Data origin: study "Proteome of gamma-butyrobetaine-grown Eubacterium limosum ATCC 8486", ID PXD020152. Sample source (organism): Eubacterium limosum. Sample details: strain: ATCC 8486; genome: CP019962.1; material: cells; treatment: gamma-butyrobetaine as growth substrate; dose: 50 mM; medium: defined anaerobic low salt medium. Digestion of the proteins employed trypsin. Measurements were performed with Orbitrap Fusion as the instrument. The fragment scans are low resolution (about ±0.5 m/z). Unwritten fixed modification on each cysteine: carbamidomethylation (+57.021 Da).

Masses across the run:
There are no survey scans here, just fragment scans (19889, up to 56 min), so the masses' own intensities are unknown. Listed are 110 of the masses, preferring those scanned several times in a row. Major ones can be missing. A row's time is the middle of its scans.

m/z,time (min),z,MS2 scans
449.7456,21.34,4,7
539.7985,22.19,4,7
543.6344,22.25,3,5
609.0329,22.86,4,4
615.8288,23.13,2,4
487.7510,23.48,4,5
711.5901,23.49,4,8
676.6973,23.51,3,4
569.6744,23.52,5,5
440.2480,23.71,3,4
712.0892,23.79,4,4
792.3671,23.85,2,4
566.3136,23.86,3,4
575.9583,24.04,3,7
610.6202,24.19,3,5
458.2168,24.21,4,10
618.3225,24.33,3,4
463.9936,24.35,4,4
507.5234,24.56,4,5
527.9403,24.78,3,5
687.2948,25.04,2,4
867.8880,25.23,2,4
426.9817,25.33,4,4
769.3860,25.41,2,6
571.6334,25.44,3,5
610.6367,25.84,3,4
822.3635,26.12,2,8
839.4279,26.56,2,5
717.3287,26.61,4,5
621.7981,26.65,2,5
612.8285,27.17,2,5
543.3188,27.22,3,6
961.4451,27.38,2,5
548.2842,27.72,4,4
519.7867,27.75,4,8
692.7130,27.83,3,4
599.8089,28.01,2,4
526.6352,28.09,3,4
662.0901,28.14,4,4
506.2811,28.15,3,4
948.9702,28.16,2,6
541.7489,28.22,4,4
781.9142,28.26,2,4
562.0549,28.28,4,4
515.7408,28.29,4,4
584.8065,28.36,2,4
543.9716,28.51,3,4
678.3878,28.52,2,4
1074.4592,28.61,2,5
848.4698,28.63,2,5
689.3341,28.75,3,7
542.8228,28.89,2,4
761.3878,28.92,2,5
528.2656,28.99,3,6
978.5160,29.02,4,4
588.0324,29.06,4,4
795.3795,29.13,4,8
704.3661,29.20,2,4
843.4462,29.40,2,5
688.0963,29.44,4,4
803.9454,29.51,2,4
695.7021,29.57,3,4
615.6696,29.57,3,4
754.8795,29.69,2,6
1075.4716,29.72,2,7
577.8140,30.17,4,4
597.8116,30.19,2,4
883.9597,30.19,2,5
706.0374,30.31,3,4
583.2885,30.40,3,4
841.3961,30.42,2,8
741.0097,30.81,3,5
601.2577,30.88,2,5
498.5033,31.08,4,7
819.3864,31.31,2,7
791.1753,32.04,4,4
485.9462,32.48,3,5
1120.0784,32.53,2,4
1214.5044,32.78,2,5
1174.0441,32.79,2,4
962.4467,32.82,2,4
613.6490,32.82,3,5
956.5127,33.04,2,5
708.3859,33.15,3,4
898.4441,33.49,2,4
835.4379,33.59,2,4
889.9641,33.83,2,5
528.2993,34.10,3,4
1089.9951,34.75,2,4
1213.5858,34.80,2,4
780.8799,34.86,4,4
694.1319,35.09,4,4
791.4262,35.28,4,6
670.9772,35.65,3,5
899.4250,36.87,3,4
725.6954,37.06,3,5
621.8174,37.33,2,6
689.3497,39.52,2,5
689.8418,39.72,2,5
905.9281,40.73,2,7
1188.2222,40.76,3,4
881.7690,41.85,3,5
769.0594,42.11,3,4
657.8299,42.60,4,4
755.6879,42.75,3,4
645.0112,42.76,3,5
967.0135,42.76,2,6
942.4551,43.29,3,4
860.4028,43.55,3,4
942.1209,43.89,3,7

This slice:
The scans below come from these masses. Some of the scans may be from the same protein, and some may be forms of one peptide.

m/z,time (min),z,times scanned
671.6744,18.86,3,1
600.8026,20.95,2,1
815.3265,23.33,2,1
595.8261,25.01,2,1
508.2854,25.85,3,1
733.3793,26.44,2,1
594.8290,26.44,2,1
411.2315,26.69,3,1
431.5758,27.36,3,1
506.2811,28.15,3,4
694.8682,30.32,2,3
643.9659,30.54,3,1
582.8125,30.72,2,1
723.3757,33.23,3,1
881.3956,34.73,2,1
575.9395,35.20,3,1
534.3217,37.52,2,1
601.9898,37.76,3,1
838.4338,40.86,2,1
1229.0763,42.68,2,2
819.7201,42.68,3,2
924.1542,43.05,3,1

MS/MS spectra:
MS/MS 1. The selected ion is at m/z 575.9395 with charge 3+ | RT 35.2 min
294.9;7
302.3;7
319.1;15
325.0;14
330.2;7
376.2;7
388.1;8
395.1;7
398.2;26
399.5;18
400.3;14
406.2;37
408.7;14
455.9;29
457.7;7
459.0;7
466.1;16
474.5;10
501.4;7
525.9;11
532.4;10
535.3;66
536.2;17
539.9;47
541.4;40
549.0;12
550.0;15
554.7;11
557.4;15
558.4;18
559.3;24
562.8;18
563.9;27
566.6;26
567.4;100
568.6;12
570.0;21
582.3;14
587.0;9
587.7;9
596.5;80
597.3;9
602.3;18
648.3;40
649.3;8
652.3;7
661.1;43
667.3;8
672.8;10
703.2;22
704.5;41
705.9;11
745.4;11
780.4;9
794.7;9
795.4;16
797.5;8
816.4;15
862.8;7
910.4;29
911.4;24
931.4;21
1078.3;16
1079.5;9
Peaks accounted for: 319.1 (y3 +N[Deamidated]GK); 406.2 (y4 +S); 535.3 (y5 +E); 648.3 (y6 +I); 795.4 (y7 +F); 398.2 (y7++); 910.4 (y8 +D); 455.9 (y8++); 562.8 (y10++ +TI); 602.3 (b5); 703.2 (b6 +T); 816.4 (b7 +I); 408.7 (b7++); 931.4 (b8 +D); 539.9 (b9++ +F); 596.5 (b10++ +I); 661.1 (b11++ +E); 704.5 (b12++ +S); 388.1 (y4-H2O); 570.0 (precursor-H2O+++); 536.2 (y5 13C); 649.3 (y6 13C)
Hits: {"MNVQETIDFIESN[Deamidated]GK": "95%"}
Protein: tetrahydrofolate synthase (B2M23_00240, A0AAC9QQY6)

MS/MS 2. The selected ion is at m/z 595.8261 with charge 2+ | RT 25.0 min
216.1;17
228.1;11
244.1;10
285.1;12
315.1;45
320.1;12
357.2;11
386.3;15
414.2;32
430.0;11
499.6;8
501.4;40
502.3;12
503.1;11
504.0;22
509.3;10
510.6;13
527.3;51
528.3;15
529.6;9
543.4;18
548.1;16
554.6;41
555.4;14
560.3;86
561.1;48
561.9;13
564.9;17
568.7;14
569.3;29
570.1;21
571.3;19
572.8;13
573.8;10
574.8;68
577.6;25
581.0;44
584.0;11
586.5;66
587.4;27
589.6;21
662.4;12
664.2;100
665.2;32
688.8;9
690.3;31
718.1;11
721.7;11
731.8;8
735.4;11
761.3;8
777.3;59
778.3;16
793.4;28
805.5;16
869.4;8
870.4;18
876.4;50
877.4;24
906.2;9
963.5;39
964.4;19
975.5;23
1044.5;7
Peaks accounted for: 501.4 (y4); 664.2 (y5 +Y); 777.3 (y6 +I); 876.4 (y7 +V); 975.5 (y8 +V); 216.1 (b2 +TN); 315.1 (b3 +V); 414.2 (b4 +V); 527.3 (b5 +I); 690.3 (b6 +Y); 1044.5 (b9 +PQE); 509.3 (b5-H2O); 586.5 (precursor-H2O++); 502.3 (y4 13C); 528.3 (b5 13C); 665.2 (y5 13C); 778.3 (y6 13C); 877.4 (y7 13C)
Hits: {"TNVVIYPQEK": "99%"}
Protein: tetrahydrofolate synthase (B2M23_00240, A0AAC9QQY6)

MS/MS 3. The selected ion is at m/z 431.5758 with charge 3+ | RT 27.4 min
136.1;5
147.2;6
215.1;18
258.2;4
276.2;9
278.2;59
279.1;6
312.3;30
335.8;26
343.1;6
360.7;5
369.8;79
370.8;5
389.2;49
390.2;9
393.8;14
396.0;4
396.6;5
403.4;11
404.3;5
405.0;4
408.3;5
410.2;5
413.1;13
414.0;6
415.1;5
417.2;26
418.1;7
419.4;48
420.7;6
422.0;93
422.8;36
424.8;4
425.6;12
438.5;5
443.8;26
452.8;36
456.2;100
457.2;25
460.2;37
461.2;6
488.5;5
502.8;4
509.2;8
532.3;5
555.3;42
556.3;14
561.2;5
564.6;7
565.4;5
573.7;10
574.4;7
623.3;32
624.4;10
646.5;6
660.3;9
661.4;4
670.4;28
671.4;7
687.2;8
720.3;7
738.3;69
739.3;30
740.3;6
Peaks accounted for: 147.2 (y1 +K); 276.2 (y2 +E); 389.2 (y3 +L); 460.2 (y4 +A); 623.3 (y5 +Y); 312.3 (y5++); 738.3 (y6 +D); 369.8 (y6++); 419.4 (y7++ +V); 343.1 (b3 +KDV); 456.2 (b4 +L); 555.3 (b5 +V); 278.2 (b5++); 670.4 (b6 +D); 335.8 (b6++); 417.2 (b7++ +Y); 452.8 (b8++ +A); 509.2 (b9++ +L); 258.2 (y2-H2O); 720.3 (y6-H2O); 443.8 (b8-H2O++); 573.7 (b10++ or y10-H2O++); 425.6 (precursor-H2O+++); 136.1 (immonium Y); 390.2 (y3 13C); 457.2 (b4 13C); 461.2 (y4 13C); 556.3 (b5 13C); 624.4 (y5 13C); 671.4 (b6 13C); 739.3 (y6 13C)
Hits: {"KDVLVDYALEK": "99%"}
Protein: Arginine--tRNA ligase (argS, A0AAC9QSX0)

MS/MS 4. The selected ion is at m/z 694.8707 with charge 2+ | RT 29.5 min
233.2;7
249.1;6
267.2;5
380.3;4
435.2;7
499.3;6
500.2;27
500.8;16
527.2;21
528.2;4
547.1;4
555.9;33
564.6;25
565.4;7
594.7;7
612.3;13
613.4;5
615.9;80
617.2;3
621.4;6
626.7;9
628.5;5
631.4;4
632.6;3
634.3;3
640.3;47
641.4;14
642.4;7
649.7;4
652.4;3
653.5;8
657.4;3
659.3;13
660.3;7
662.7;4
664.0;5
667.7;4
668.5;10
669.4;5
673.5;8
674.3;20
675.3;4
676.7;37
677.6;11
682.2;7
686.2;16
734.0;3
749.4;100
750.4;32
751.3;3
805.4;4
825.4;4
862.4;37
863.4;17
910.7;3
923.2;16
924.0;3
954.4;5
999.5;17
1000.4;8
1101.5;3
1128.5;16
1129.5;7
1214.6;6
Peaks accounted for: 435.2 (y3 +FLR); 749.4 (y6 +GQE); 862.4 (y7 +I); 999.5 (y8 +H); 500.2 (y8++); 1128.5 (y9 +E); 564.6 (y9++); 621.4 (y10++ +I); 527.2 (b4); 640.3 (b5 +I); 825.4 (b7 +GQ); 954.4 (b8 +E); 1101.5 (b9 +F); 1214.6 (b10 +L); 674.3 (y5-H2O); 555.9 (y9-H2O++); 233.2 (a2); 499.3 (a4); 612.3 (a5 or y10-H2O++); 686.2 (precursor-H2O++); 528.2 (b4 13C); 641.4 (b5 13C); 750.4 (y6 13C); 863.4 (y7 13C); 1000.4 (y8 13C); 1129.5 (y9 13C)
Hits: {"FIEHIGQEFLR": "99%"}
Protein: Uncharacterized protein (B2M23_09855, A0AAC9QUB2)

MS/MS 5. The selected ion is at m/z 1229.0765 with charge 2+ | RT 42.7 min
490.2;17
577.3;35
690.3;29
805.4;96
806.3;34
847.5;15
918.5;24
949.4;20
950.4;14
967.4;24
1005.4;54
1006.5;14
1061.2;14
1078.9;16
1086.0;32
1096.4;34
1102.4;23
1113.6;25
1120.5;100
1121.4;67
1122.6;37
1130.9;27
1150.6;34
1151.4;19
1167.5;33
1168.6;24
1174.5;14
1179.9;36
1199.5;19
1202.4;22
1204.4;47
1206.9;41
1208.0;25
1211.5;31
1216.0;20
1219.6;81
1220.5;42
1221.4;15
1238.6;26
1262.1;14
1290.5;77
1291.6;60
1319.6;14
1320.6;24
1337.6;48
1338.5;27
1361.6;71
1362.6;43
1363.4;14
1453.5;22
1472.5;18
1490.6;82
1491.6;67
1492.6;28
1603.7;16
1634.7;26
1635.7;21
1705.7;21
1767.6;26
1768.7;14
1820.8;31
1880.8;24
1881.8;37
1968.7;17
Peaks accounted for: 490.2 (y4); 577.3 (y5 +S); 690.3 (y6 +L); 805.4 (y7 +D); 918.5 (y8 +I); 1005.4 (y9 +S); 1120.5 (y10 +D); 1219.6 (y11 +V); 1290.5 (y12 +A); 1361.6 (y13 +A); 1490.6 (y14 +E); 1603.7 (y15 +I); 967.4 (b8); 1096.4 (b9 +E); 1167.5 (b10 +A); 1238.6 (b11 +A); 1337.6 (b12 +V); 1880.8 (b17); 1102.4 (y10-H2O); 1113.6 (y20-H2O++); 949.4 (b8-H2O); 1319.6 (b12-H2O); 1320.6 (b12-NH3); 1634.7 (b15-H2O); 806.3 (y7 13C); 1006.5 (y9 13C); 1121.4 (y10 13C); 1168.6 (b10 13C); 1291.6 (y12 13C); 1338.5 (b12 13C); 1362.6 (y13 13C); 1491.6 (y14 13C)
Hits: {"NVNFYDTIEAAVDSIDLSAEDR": "99%"}
Protein: tetrahydrofolate synthase (B2M23_00240, A0AAC9QQY6)

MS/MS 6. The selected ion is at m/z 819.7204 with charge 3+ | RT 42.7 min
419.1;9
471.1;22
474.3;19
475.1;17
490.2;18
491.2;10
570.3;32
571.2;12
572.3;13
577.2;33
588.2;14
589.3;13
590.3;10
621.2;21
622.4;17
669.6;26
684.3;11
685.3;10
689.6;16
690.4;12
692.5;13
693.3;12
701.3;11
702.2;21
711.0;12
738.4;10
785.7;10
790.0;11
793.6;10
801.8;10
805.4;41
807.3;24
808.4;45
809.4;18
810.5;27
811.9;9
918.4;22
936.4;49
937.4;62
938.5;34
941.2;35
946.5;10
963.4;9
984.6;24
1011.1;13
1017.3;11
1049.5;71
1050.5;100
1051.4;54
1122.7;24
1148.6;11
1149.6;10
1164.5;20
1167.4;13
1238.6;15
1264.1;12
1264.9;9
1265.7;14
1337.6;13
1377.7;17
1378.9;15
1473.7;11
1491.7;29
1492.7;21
Same neutral mass as scan 5, at another charge and at about the same time. Shared peaks include that scan's b10, b11, b12, y4, y5, y7 and y8.
Peaks accounted for: 419.1 (y3 +EDR); 490.2 (y4 +A); 577.2 (y5 +S); 805.4 (y7 +DL); 918.4 (y8 +I); 1122.7 (y20++); 1167.4 (b10); 1238.6 (b11 +A); 1337.6 (b12 +V); 669.6 (b12++); 941.2 (b17++); 984.6 (b18++ +S); 621.2 (b5-NH3); 1011.1 (b19-H2O++)
Hits: {"NVNFYDTIEAAVDSIDLSAEDR": "90%"}
Protein: tetrahydrofolate synthase (B2M23_00240, A0AAC9QQY6)

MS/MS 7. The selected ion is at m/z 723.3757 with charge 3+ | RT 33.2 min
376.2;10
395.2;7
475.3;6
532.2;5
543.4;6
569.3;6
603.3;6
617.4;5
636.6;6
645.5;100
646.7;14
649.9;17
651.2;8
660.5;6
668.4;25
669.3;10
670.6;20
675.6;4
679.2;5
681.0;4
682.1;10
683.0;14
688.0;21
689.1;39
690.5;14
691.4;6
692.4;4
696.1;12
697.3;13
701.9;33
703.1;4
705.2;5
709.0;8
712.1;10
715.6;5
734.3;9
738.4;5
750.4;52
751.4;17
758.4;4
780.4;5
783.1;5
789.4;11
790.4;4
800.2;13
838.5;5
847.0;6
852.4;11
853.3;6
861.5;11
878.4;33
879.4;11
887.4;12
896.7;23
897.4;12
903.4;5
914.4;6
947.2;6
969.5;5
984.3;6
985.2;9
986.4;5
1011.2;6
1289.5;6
Peaks accounted for: 376.2 (y3 +TQK); 475.3 (y4 +V); 734.3 (y6 +MQ); 1289.5 (y11); 645.5 (y11++); 701.9 (y12++ +I); 750.4 (y13++ +P); 800.2 (y14++ +V); 569.3 (b5); 668.4 (b6 +V); 878.4 (b8 +PI); 783.1 (b14++); 847.0 (b15++ +Q); 896.7 (b16++ +V); 947.2 (b17++ +T); 1011.2 (b18++ +Q); 861.5 (b8-NH3); 887.4 (b16-H2O++); 669.3 (b6 13C); 879.4 (b8 13C)
Hits: {"VQLNNVPIPDDDLMQVTQK as its M+1 isotope": "99%"}
Protein: tetrahydrofolate synthase (B2M23_00240, A0AAC9QQY6)

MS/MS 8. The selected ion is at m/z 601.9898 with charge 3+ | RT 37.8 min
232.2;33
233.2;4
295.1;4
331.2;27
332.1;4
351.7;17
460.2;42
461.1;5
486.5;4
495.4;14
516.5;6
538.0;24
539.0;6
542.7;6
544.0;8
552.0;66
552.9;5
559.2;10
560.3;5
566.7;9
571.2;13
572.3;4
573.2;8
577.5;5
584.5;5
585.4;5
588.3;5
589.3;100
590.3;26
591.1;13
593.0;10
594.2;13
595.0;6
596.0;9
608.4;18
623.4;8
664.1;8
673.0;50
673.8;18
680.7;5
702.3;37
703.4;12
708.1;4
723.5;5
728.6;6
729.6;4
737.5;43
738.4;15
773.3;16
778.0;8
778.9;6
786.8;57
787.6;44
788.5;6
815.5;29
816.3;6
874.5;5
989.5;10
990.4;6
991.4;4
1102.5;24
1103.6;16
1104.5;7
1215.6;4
Peaks accounted for: 232.2 (y2 +GR); 331.2 (y3 +V); 460.2 (y4 +E); 589.3 (y5 +E); 702.3 (y6 +I); 351.7 (y6++); 516.5 (y9++ +TDL); 573.2 (y10++ +L); 623.4 (y11++ +T); 559.2 (b5); 874.5 (b8 +TLT); 989.5 (b9 +D); 495.4 (b9++); 1102.5 (b10 +L); 552.0 (b10++); 1215.6 (b11 +I); 608.4 (b11++); 673.0 (b12++ +E); 737.5 (b13++ +E); 786.8 (b14++ +V); 571.2 (y5-H2O); 542.7 (b10-H2O++); 728.6 (b13-H2O++); 778.0 (b14-H2O++); 815.5 (y7 or b15++); 596.0 (precursor-H2O+++); 461.1 (y4 13C); 560.3 (b5 13C); 590.3 (y5 13C); 703.4 (y6 13C); 990.4 (b9 13C); 1103.6 (b10 13C)
Hits: {"KGEMITLTDLIEEVGR": "99%"}
Protein: Arginine--tRNA ligase (argS, A0AAC9QSX0)

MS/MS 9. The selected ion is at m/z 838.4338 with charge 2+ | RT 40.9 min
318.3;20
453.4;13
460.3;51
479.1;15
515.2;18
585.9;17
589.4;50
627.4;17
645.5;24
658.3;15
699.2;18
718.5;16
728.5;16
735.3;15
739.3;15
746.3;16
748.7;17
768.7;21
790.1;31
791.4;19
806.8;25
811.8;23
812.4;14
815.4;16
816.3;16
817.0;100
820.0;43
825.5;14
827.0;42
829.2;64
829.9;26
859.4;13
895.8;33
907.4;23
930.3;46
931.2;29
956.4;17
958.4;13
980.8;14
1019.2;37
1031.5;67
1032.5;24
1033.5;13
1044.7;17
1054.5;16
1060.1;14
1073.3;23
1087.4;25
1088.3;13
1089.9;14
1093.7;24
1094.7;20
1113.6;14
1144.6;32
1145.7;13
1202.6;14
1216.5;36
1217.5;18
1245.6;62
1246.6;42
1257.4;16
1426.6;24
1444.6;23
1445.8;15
Relative to scan 8, this peptide measures about 128.09 Da lighter. Shared peaks include that scan's y4 and y5. Shifted by that mass: scan 8's b8 to 746.3 (b7 here), b11 to 1087.4 (b10 here).
Peaks accounted for: 460.3 (y4); 589.4 (y5 +E); 815.4 (y7 +LI); 930.3 (y8 +D); 1031.5 (y9 +T); 1144.6 (y10 +L); 1245.6 (y11 +T); 318.3 (b3 +GEM); 645.5 (b6 +ITL); 746.3 (b7 +T); 1087.4 (b10 +DLI); 1216.5 (b11 +E); 1444.6 (b13 +EV); 627.4 (b6-H2O); 956.4 (b9-H2O); 1426.6 (b13-H2O); 829.2 (precursor-H2O++); 931.2 (y8 13C); 1032.5 (y9 13C); 1088.3 (b10 13C); 1145.7 (y10 13C); 1217.5 (b11 13C); 1246.6 (y11 13C); 1445.8 (b13 13C)
Hits: {"GEMITLTDLIEEVGR": "99%"}
Protein: Arginine--tRNA ligase (argS, A0AAC9QSX0)

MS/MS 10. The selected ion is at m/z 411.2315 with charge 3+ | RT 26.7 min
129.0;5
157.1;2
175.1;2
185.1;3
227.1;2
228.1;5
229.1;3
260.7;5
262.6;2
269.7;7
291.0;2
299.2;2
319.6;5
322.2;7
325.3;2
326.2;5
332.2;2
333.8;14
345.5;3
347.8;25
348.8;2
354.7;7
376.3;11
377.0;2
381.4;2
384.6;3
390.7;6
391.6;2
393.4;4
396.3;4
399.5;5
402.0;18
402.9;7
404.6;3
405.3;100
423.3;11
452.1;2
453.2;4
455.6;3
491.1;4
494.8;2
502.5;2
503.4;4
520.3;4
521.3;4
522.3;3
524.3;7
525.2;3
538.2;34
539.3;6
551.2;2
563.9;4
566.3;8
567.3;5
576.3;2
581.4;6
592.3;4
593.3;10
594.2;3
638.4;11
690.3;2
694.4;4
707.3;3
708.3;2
Peaks accounted for: 175.1 (y1 +R); 423.3 (y3 +TF); 538.2 (y4 +D); 354.7 (y6++ +GL); 453.2 (b5); 524.3 (b6 +A); 262.6 (b6++); 581.4 (b7 +G); 694.4 (b8 +L); 347.8 (b8++); 157.1 (y1-H2O); 525.2 (b6 13C); 539.3 (y4 13C)
Hits: {"KPGGIAGLDTFR": "99%"}
Protein: tetrahydrofolate synthase (B2M23_00240, A0AAC9QQY6)

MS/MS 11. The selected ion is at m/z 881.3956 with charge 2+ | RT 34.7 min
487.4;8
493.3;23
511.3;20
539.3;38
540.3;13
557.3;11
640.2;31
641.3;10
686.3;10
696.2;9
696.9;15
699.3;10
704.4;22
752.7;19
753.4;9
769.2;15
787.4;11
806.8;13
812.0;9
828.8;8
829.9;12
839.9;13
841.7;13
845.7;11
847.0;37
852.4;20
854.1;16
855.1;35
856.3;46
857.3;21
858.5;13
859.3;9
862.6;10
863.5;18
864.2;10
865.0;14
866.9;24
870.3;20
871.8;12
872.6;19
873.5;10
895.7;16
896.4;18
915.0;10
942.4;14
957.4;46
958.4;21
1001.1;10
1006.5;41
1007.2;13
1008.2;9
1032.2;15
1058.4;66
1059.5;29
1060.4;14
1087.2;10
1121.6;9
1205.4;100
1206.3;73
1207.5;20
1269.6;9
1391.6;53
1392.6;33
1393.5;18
Peaks accounted for: 493.3 (y4); 640.2 (y5 +F); 769.2 (y6 +E); 856.3 (y7 +S); 957.4 (y8 +T); 1058.4 (y9 +T); 1205.4 (y10 +F); 1391.6 (y11 +W); 557.3 (b5); 704.4 (b6 +F); 1269.6 (b11); 539.3 (b5-H2O); 686.3 (b6-H2O); 787.4 (b7-H2O); 872.6 (precursor-H2O++); 540.3 (b5-H2O 13C); 641.3 (y5 13C); 857.3 (y7 13C); 958.4 (y8 13C); 1059.5 (y9 13C); 1206.3 (y10 13C); 1392.6 (y11 13C)
Hits: {"EGALWFTTSEFGCEK": "99%"}
Protein: Arginine--tRNA ligase (argS, A0AAC9QSX0)

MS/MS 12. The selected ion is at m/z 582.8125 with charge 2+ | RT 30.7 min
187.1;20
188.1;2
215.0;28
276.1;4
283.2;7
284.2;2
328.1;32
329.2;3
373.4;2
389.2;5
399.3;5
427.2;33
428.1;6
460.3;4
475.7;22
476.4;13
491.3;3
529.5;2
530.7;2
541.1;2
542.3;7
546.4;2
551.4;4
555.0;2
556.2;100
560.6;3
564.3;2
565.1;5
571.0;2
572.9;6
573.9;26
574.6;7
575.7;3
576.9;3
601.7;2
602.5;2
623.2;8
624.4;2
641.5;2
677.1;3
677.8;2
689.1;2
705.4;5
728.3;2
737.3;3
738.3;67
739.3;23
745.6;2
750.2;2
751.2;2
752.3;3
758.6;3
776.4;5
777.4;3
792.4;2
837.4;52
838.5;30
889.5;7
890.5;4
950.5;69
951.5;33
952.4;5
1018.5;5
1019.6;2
Relative to scan 3, the neutral mass is about 128.10 Da lighter. Shared peaks include scan 3's y2, y3, y4, y5 and y6. Moved by the same mass: that scan's b3 to 215.0 (b2 here), b4 to 328.1 (b3 here), b5 to 427.2 (b4 here), b6 to 542.3 (b5 here).
Peaks accounted for: 276.1 (y2 +EK); 389.2 (y3 +L); 460.3 (y4 +A); 623.2 (y5 +Y); 738.3 (y6 +D); 837.4 (y7 +V); 950.5 (y8 +L); 475.7 (y8++); 215.0 (b2 +DV); 328.1 (b3 +L); 427.2 (b4 +V); 542.3 (b5 +D); 705.4 (b6 +Y); 776.4 (b7 +A); 889.5 (b8 +L); 1018.5 (b9 +E); 187.1 (a2); 399.3 (a4); 573.9 (precursor-H2O++); 428.1 (b4 13C); 624.4 (y5 13C); 739.3 (y6 13C); 777.4 (b7 13C); 838.5 (y7 13C); 890.5 (b8 13C); 951.5 (y8 13C); 1019.6 (b9 13C)
Hits: {"DVLVDYALEK": "99%"}
Protein: Arginine--tRNA ligase (argS, A0AAC9QSX0)

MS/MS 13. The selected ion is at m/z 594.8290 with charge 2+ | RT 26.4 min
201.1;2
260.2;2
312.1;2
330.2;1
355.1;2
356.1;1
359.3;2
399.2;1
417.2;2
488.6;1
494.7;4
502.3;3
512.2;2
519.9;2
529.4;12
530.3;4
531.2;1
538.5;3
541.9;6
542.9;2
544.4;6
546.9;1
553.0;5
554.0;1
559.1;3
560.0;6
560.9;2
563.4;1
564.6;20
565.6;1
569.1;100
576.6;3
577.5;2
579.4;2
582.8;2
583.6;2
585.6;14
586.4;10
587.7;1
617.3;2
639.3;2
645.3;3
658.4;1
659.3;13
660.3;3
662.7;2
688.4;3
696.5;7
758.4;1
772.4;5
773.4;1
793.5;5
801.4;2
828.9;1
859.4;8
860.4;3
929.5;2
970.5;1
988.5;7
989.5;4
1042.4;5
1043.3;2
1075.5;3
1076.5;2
Peaks accounted for: 260.2 (y2 +LK); 359.3 (y3 +V); 544.4 (y5 +GQ); 659.3 (y6 +D); 772.4 (y7 +L); 859.4 (y8 +S); 988.5 (y9 +E); 494.7 (y9++); 1075.5 (y10 +S); 538.5 (y10++); 417.2 (b4); 530.3 (b5 +L); 645.3 (b6 +D); 929.5 (b9 +GQV); 1042.4 (b10 +L); 529.4 (y10-H2O++); 512.2 (b5-H2O); 502.3 (a5); 617.3 (a6); 585.6 (precursor-H2O++); 531.2 (b5 13C); 660.3 (y6 13C); 773.4 (y7 13C); 860.4 (y8 13C); 989.5 (y9 13C); 1043.3 (b10 13C); 1076.5 (y10 13C)
Hits: {"ISESLDGQVLK": "99%"}
Protein: tetrahydrofolate synthase (B2M23_00240, A0AAC9QQY6)

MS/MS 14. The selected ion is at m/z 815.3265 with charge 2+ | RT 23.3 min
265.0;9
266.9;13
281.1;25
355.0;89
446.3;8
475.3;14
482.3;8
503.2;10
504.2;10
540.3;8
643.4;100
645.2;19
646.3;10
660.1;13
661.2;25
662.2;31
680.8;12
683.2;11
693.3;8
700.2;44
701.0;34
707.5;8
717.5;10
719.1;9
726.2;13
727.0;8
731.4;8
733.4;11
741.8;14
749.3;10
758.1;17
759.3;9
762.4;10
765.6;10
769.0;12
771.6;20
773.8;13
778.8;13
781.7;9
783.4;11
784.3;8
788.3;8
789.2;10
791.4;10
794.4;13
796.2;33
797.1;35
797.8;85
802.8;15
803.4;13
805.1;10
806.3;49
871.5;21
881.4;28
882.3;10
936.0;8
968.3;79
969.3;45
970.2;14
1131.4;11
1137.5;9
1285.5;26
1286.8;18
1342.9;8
Peaks accounted for: 475.3 (y4); 661.2 (y6 +GE); 881.4 (y8 +GY); 968.3 (y9 +S); 1131.4 (y10 +Y); 1285.5 (y12 +PG); 643.4 (y12++); 700.2 (y13++ +N); 758.1 (y14++ +D); 662.2 (b6); 749.3 (b7 +S); 482.3 (b5-NH3); 645.2 (b6-NH3); 788.3 (b8-H2O); 789.2 (b8-NH3); 806.3 (precursor-H2O++); 646.3 (b6-NH3 13C); 882.3 (y8 13C)
Hits: {"DDNPGYSGYGEDANR": "99%"}
Protein: ABC3 transporter permease C-terminal domain-containing protein (B2M23_01360, A0AAC9QRE9)

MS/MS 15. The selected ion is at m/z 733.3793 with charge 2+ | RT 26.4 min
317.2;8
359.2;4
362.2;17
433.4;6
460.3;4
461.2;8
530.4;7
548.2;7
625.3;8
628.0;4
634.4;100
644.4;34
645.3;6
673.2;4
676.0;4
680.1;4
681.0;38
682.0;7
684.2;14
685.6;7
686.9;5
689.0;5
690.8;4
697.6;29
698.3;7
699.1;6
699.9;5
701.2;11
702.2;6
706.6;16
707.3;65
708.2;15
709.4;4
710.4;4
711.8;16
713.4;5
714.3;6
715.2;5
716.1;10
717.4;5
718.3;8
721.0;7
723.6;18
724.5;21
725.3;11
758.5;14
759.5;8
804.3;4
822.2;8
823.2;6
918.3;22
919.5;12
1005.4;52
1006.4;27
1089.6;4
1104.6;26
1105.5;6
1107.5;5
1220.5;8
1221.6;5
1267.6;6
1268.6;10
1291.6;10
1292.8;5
Peaks accounted for: 359.2 (y3 +LAR); 460.3 (y4 +T); 644.4 (y6 +PS); 758.5 (y7 +N); 918.3 (y8 +C); 1005.4 (y9 +S); 1104.6 (y10 +V); 1267.6 (y11 +Y); 634.4 (y11++); 362.2 (b3 +VVY); 461.2 (b4 +V); 548.2 (b5 +S); 822.2 (b7 +CN); 919.5 (b8 +P); 1107.5 (b10 +ST); 1220.5 (b11 +L); 1291.6 (b12 +A); 625.3 (y11-H2O++); 804.3 (b7-H2O); 1089.6 (b10-H2O); 433.4 (a4); 724.5 (precursor-H2O++); 645.3 (y6 13C); 759.5 (y7 13C); 823.2 (b7 13C); 1105.5 (y10 13C); 1221.6 (b11 13C); 1292.8 (b12 13C)
Hits: {"VVYVSCNPSTLAR": "99%"}
Protein: 23S rRNA (Uracil-5-)-methyltransferase RumA (B2M23_14860, A0AAC9QW25)

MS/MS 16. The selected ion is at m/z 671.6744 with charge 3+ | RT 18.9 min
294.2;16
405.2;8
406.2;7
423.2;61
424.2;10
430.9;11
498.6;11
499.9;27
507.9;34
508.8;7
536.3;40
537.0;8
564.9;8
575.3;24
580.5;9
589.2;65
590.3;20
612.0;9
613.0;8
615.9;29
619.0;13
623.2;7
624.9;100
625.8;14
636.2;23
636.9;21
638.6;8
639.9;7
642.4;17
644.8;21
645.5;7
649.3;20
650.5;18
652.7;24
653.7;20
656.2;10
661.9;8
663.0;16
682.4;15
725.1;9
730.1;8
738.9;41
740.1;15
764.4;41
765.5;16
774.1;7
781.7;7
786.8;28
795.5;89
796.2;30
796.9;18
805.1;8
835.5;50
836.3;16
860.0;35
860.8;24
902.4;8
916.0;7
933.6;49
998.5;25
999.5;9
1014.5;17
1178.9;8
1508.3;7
Peaks accounted for: nothing assigned
Hits: unassigned

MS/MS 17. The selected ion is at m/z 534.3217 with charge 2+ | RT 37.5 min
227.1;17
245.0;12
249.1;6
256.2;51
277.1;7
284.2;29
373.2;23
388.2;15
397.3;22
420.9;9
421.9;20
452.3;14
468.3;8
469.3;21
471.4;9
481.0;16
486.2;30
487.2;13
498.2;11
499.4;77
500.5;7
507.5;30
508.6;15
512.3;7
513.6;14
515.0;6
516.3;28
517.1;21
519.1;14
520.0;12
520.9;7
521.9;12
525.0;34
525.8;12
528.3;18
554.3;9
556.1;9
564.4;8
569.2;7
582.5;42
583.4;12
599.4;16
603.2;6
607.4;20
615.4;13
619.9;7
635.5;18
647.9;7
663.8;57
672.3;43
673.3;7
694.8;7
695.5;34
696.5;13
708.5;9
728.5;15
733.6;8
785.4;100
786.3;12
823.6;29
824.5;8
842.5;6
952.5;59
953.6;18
Peaks accounted for: 245.0 (y2 +EP); 373.2 (y3 +Q); 486.2 (y4 +I); 599.4 (y5 +I); 728.5 (y6 +E); 227.1 (b2 +LI); 469.3 (b4 +LE); 582.5 (b5 +I); 695.5 (b6 +I); 823.6 (b7 +Q); 952.5 (b8 +E); 468.3 (y4-H2O); 564.4 (b5-H2O); 525.0 (precursor-H2O++); 487.2 (y4 13C); 583.4 (b5 13C); 696.5 (b6 13C); 824.5 (b7 13C); 953.6 (b8 13C)
Hits: {"LILEIIQEP": "99%"}
Protein: NusG domain II-containing protein (B2M23_18390, A0AAC9QXF9)

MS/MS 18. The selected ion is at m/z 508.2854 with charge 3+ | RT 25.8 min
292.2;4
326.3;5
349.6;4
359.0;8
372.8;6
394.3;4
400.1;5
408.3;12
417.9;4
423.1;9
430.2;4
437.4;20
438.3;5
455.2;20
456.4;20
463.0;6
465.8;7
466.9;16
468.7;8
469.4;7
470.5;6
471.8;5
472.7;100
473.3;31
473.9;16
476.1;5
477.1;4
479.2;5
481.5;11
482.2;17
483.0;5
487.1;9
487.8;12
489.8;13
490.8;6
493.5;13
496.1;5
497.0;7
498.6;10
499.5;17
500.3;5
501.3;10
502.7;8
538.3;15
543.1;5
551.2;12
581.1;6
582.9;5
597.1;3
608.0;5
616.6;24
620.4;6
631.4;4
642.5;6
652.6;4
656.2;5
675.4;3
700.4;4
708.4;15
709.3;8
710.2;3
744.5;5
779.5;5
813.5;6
Compared with scan 10, this peptide measures about 291.16 Da heavier. Shared peaks include scan 10's y3 and y4. Shifted by that mass, divided by the ion's charge: that scan's b5 to 744.5 (b7 here), b6++ to 408.3 (b8++ here), b8++ to 493.5 (b10++ here).
Peaks accounted for: 423.1 (y3 +TFR); 538.3 (y4 +D); 708.4 (y6 +GL); 779.5 (y7 +A); 616.6 (y12++); 292.2 (b2 +YK); 631.4 (b6); 744.5 (b7 +I); 408.3 (b8++ +A); 493.5 (b10++ +GL); 551.2 (b11++ +D); 709.3 (y6 13C)
Hits: {"YKKPGGIAGLDTFR": "99%"}
Protein: tetrahydrofolate synthase (B2M23_00240, A0AAC9QQY6)

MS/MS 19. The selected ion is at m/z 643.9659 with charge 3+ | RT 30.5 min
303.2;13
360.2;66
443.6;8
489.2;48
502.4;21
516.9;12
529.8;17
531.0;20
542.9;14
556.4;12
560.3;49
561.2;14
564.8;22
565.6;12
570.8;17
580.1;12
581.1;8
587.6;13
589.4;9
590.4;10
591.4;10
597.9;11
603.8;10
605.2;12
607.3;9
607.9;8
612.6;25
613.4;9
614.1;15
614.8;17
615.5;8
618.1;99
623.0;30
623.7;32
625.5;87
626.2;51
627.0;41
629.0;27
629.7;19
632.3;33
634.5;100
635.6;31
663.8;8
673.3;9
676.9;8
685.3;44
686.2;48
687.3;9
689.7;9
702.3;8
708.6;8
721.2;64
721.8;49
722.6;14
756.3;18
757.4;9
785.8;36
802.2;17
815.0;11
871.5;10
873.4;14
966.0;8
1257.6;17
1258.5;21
Peaks accounted for: 303.2 (y2 +QR); 360.2 (y3 +G); 489.2 (y4 +E); 560.3 (y5 +A); 673.3 (y6 +L); 873.4 (y8 +AE); 623.7 (y12++); 685.3 (b6); 756.3 (b7 +A); 871.5 (b8 +D); 564.8 (b11++ +GEA); 1257.6 (b12 +E); 686.2 (b13++ +L); 721.2 (b14++ +A); 785.8 (b15++ +E); 676.9 (b13-H2O++); 561.2 (y5 13C); 757.4 (b7 13C)
Hits: {"DAEQQIADGEAELAEGQR": "99%"}
Protein: ABC3 transporter permease C-terminal domain-containing protein (B2M23_01360, A0AAC9QRE9)

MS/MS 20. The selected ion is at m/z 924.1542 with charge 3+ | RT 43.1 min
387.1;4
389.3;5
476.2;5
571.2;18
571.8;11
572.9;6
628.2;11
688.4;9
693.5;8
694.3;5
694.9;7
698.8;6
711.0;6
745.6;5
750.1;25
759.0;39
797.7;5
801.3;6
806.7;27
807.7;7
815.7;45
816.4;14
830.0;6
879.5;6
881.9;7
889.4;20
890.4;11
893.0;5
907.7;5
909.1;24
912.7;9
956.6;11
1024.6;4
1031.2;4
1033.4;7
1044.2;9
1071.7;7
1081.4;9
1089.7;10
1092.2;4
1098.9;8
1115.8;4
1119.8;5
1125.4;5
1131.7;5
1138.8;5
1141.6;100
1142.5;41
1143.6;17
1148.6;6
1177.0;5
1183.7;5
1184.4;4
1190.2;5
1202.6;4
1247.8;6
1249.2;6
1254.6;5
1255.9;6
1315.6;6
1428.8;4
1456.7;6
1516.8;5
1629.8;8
Peaks accounted for: 476.2 (y4); 688.4 (y6 +IV); 1141.6 (y10); 571.2 (y10++); 1254.6 (y11 +L); 628.2 (y11++); 956.6 (b8); 1202.6 (b10 +DM); 1315.6 (b11 +L); 1516.8 (b13 +SN); 759.0 (b13++); 1629.8 (b14 +L); 815.7 (b14++); 1098.9 (b19++); 750.1 (b13-H2O++); 806.7 (b14-H2O++); 1089.7 (b19-H2O++); 1142.5 (y10 13C)
Hits: {"EKEELTLLDMLSNLPNEIIVAEEK": "99%"}
Protein: Arginine--tRNA ligase (argS, A0AAC9QSX0)

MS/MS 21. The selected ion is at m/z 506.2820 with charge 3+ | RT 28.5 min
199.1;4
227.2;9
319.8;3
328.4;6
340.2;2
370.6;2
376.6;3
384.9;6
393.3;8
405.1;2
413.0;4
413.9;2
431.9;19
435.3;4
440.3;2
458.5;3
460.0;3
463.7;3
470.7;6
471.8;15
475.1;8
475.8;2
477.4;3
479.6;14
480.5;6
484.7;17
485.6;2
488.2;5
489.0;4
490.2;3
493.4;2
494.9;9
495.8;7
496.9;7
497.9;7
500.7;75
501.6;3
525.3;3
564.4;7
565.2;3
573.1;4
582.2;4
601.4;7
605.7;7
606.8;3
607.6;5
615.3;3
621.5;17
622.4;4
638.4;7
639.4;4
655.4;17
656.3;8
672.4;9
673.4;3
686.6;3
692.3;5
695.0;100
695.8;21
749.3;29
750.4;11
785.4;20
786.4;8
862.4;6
Relative to scan 4, this peptide measures about 128.10 Da heavier. The peaks in common include scan 4's y3, y6, y7 and y10++. Moved by the same mass: that scan's b4 to 655.4 (b5 here).
Peaks accounted for: 435.3 (y3 +FLR); 564.4 (y4 +E); 692.3 (y5 +Q); 749.3 (y6 +G); 862.4 (y7 +I); 431.9 (y7++); 621.5 (y10++ +IEH); 695.0 (y11++ +F); 655.4 (b5); 672.4 (b11++); 565.2 (y4 13C); 656.3 (b5 13C); 750.4 (y6 13C)
Hits: {"KFIEHIGQEFLR": "99%"}
Protein: Uncharacterized protein (B2M23_09855, A0AAC9QUB2)

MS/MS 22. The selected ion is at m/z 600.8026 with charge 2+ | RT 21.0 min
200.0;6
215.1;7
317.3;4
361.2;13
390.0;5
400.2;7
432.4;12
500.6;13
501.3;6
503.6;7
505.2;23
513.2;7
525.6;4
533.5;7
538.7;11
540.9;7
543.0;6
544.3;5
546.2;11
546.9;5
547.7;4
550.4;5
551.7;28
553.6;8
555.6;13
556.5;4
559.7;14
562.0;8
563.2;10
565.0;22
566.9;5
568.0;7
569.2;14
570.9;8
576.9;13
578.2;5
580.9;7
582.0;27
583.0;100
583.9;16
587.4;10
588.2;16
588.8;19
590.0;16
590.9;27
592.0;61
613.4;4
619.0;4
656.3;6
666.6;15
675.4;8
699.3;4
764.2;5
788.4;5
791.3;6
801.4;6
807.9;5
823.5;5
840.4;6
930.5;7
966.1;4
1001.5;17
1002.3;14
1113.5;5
Peaks accounted for: 361.2 (y3 +EGR); 432.4 (y4 +A); 801.4 (y7 +QQL); 930.5 (y8 +E); 1001.5 (y9 +A); 501.3 (y9++); 200.0 (b2 +AQ); 400.2 (b4 +AE); 840.4 (b8); 215.1 (y2-NH3); 823.5 (b8-NH3); 592.0 (precursor-H2O++)
Hits: {"AQAEQQLAEGR": "99%"}
Protein: ABC3 transporter permease C-terminal domain-containing protein (B2M23_01360, A0AAC9QRE9)

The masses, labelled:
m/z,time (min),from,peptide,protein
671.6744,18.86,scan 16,unassigned,-
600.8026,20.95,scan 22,AQAEQQLAEGR,ABC3 transporter permease C-terminal domain-containing protein (A0AAC9QRE9)
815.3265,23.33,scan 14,DDNPGYSGYGEDANR,ABC3 transporter permease C-terminal domain-containing protein (A0AAC9QRE9)
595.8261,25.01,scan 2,TNVVIYPQEK,tetrahydrofolate synthase (A0AAC9QQY6)
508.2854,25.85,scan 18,YKKPGGIAGLDTFR,tetrahydrofolate synthase (A0AAC9QQY6)
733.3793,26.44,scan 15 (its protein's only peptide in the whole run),VVYVSCNPSTLAR,23S rRNA (Uracil-5-)-methyltransferase RumA (A0AAC9QW25) (rests on one peptide)
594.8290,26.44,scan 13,ISESLDGQVLK,tetrahydrofolate synthase (A0AAC9QQY6)
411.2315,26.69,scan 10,KPGGIAGLDTFR,tetrahydrofolate synthase (A0AAC9QQY6)
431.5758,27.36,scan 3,KDVLVDYALEK,argS
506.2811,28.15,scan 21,KFIEHIGQEFLR,Uncharacterized protein (A0AAC9QUB2)
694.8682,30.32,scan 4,FIEHIGQEFLR,Uncharacterized protein (A0AAC9QUB2)
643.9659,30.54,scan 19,DAEQQIADGEAELAEGQR,ABC3 transporter permease C-terminal domain-containing protein (A0AAC9QRE9)
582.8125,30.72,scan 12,DVLVDYALEK,argS
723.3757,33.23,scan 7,VQLNNVPIPDDDLMQVTQK as its M+1 isotope,tetrahydrofolate synthase (A0AAC9QQY6)
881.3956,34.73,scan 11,EGALWFTTSEFGCEK,argS
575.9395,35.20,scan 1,MNVQETIDFIESN[Deamidated]GK,tetrahydrofolate synthase (A0AAC9QQY6)
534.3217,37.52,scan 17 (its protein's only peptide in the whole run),LILEIIQEP,NusG domain II-containing protein (A0AAC9QXF9) (rests on one peptide)
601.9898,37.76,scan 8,KGEMITLTDLIEEVGR,argS
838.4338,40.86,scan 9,GEMITLTDLIEEVGR,argS
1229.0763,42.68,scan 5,NVNFYDTIEAAVDSIDLSAEDR,tetrahydrofolate synthase (A0AAC9QQY6)
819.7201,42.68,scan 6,NVNFYDTIEAAVDSIDLSAEDR,tetrahydrofolate synthase (A0AAC9QQY6)
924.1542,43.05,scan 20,EKEELTLLDMLSNLPNEIIVAEEK,argS

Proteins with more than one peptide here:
- Scans 1, 2, 5, 6, 7, 10, 13 and 18: 7 peptides of tetrahydrofolate synthase (B2M23_00240, A0AAC9QQY6). These scans cover residues 1-15, 83-101, 193-202, 230-254 and 390-411 of its 438 residues.
- Scans 3, 8, 9, 11, 12 and 20: 6 peptides of Arginine--tRNA ligase (argS, A0AAC9QSX0). These scans cover residues 239-249, 297-311, 396-411 and 477-500 of its 563 residues.
- Scans 4 and 21: 2 peptides of Uncharacterized protein (B2M23_09855, A0AAC9QUB2). These scans cover residues 13-24 of its 88 residues.
- Scans 14, 19 and 22: 3 peptides of ABC3 transporter permease C-terminal domain-containing protein (B2M23_01360, A0AAC9QRE9). These scans cover residues 298-315, 489-499 and 555-569 of its 1106 residues.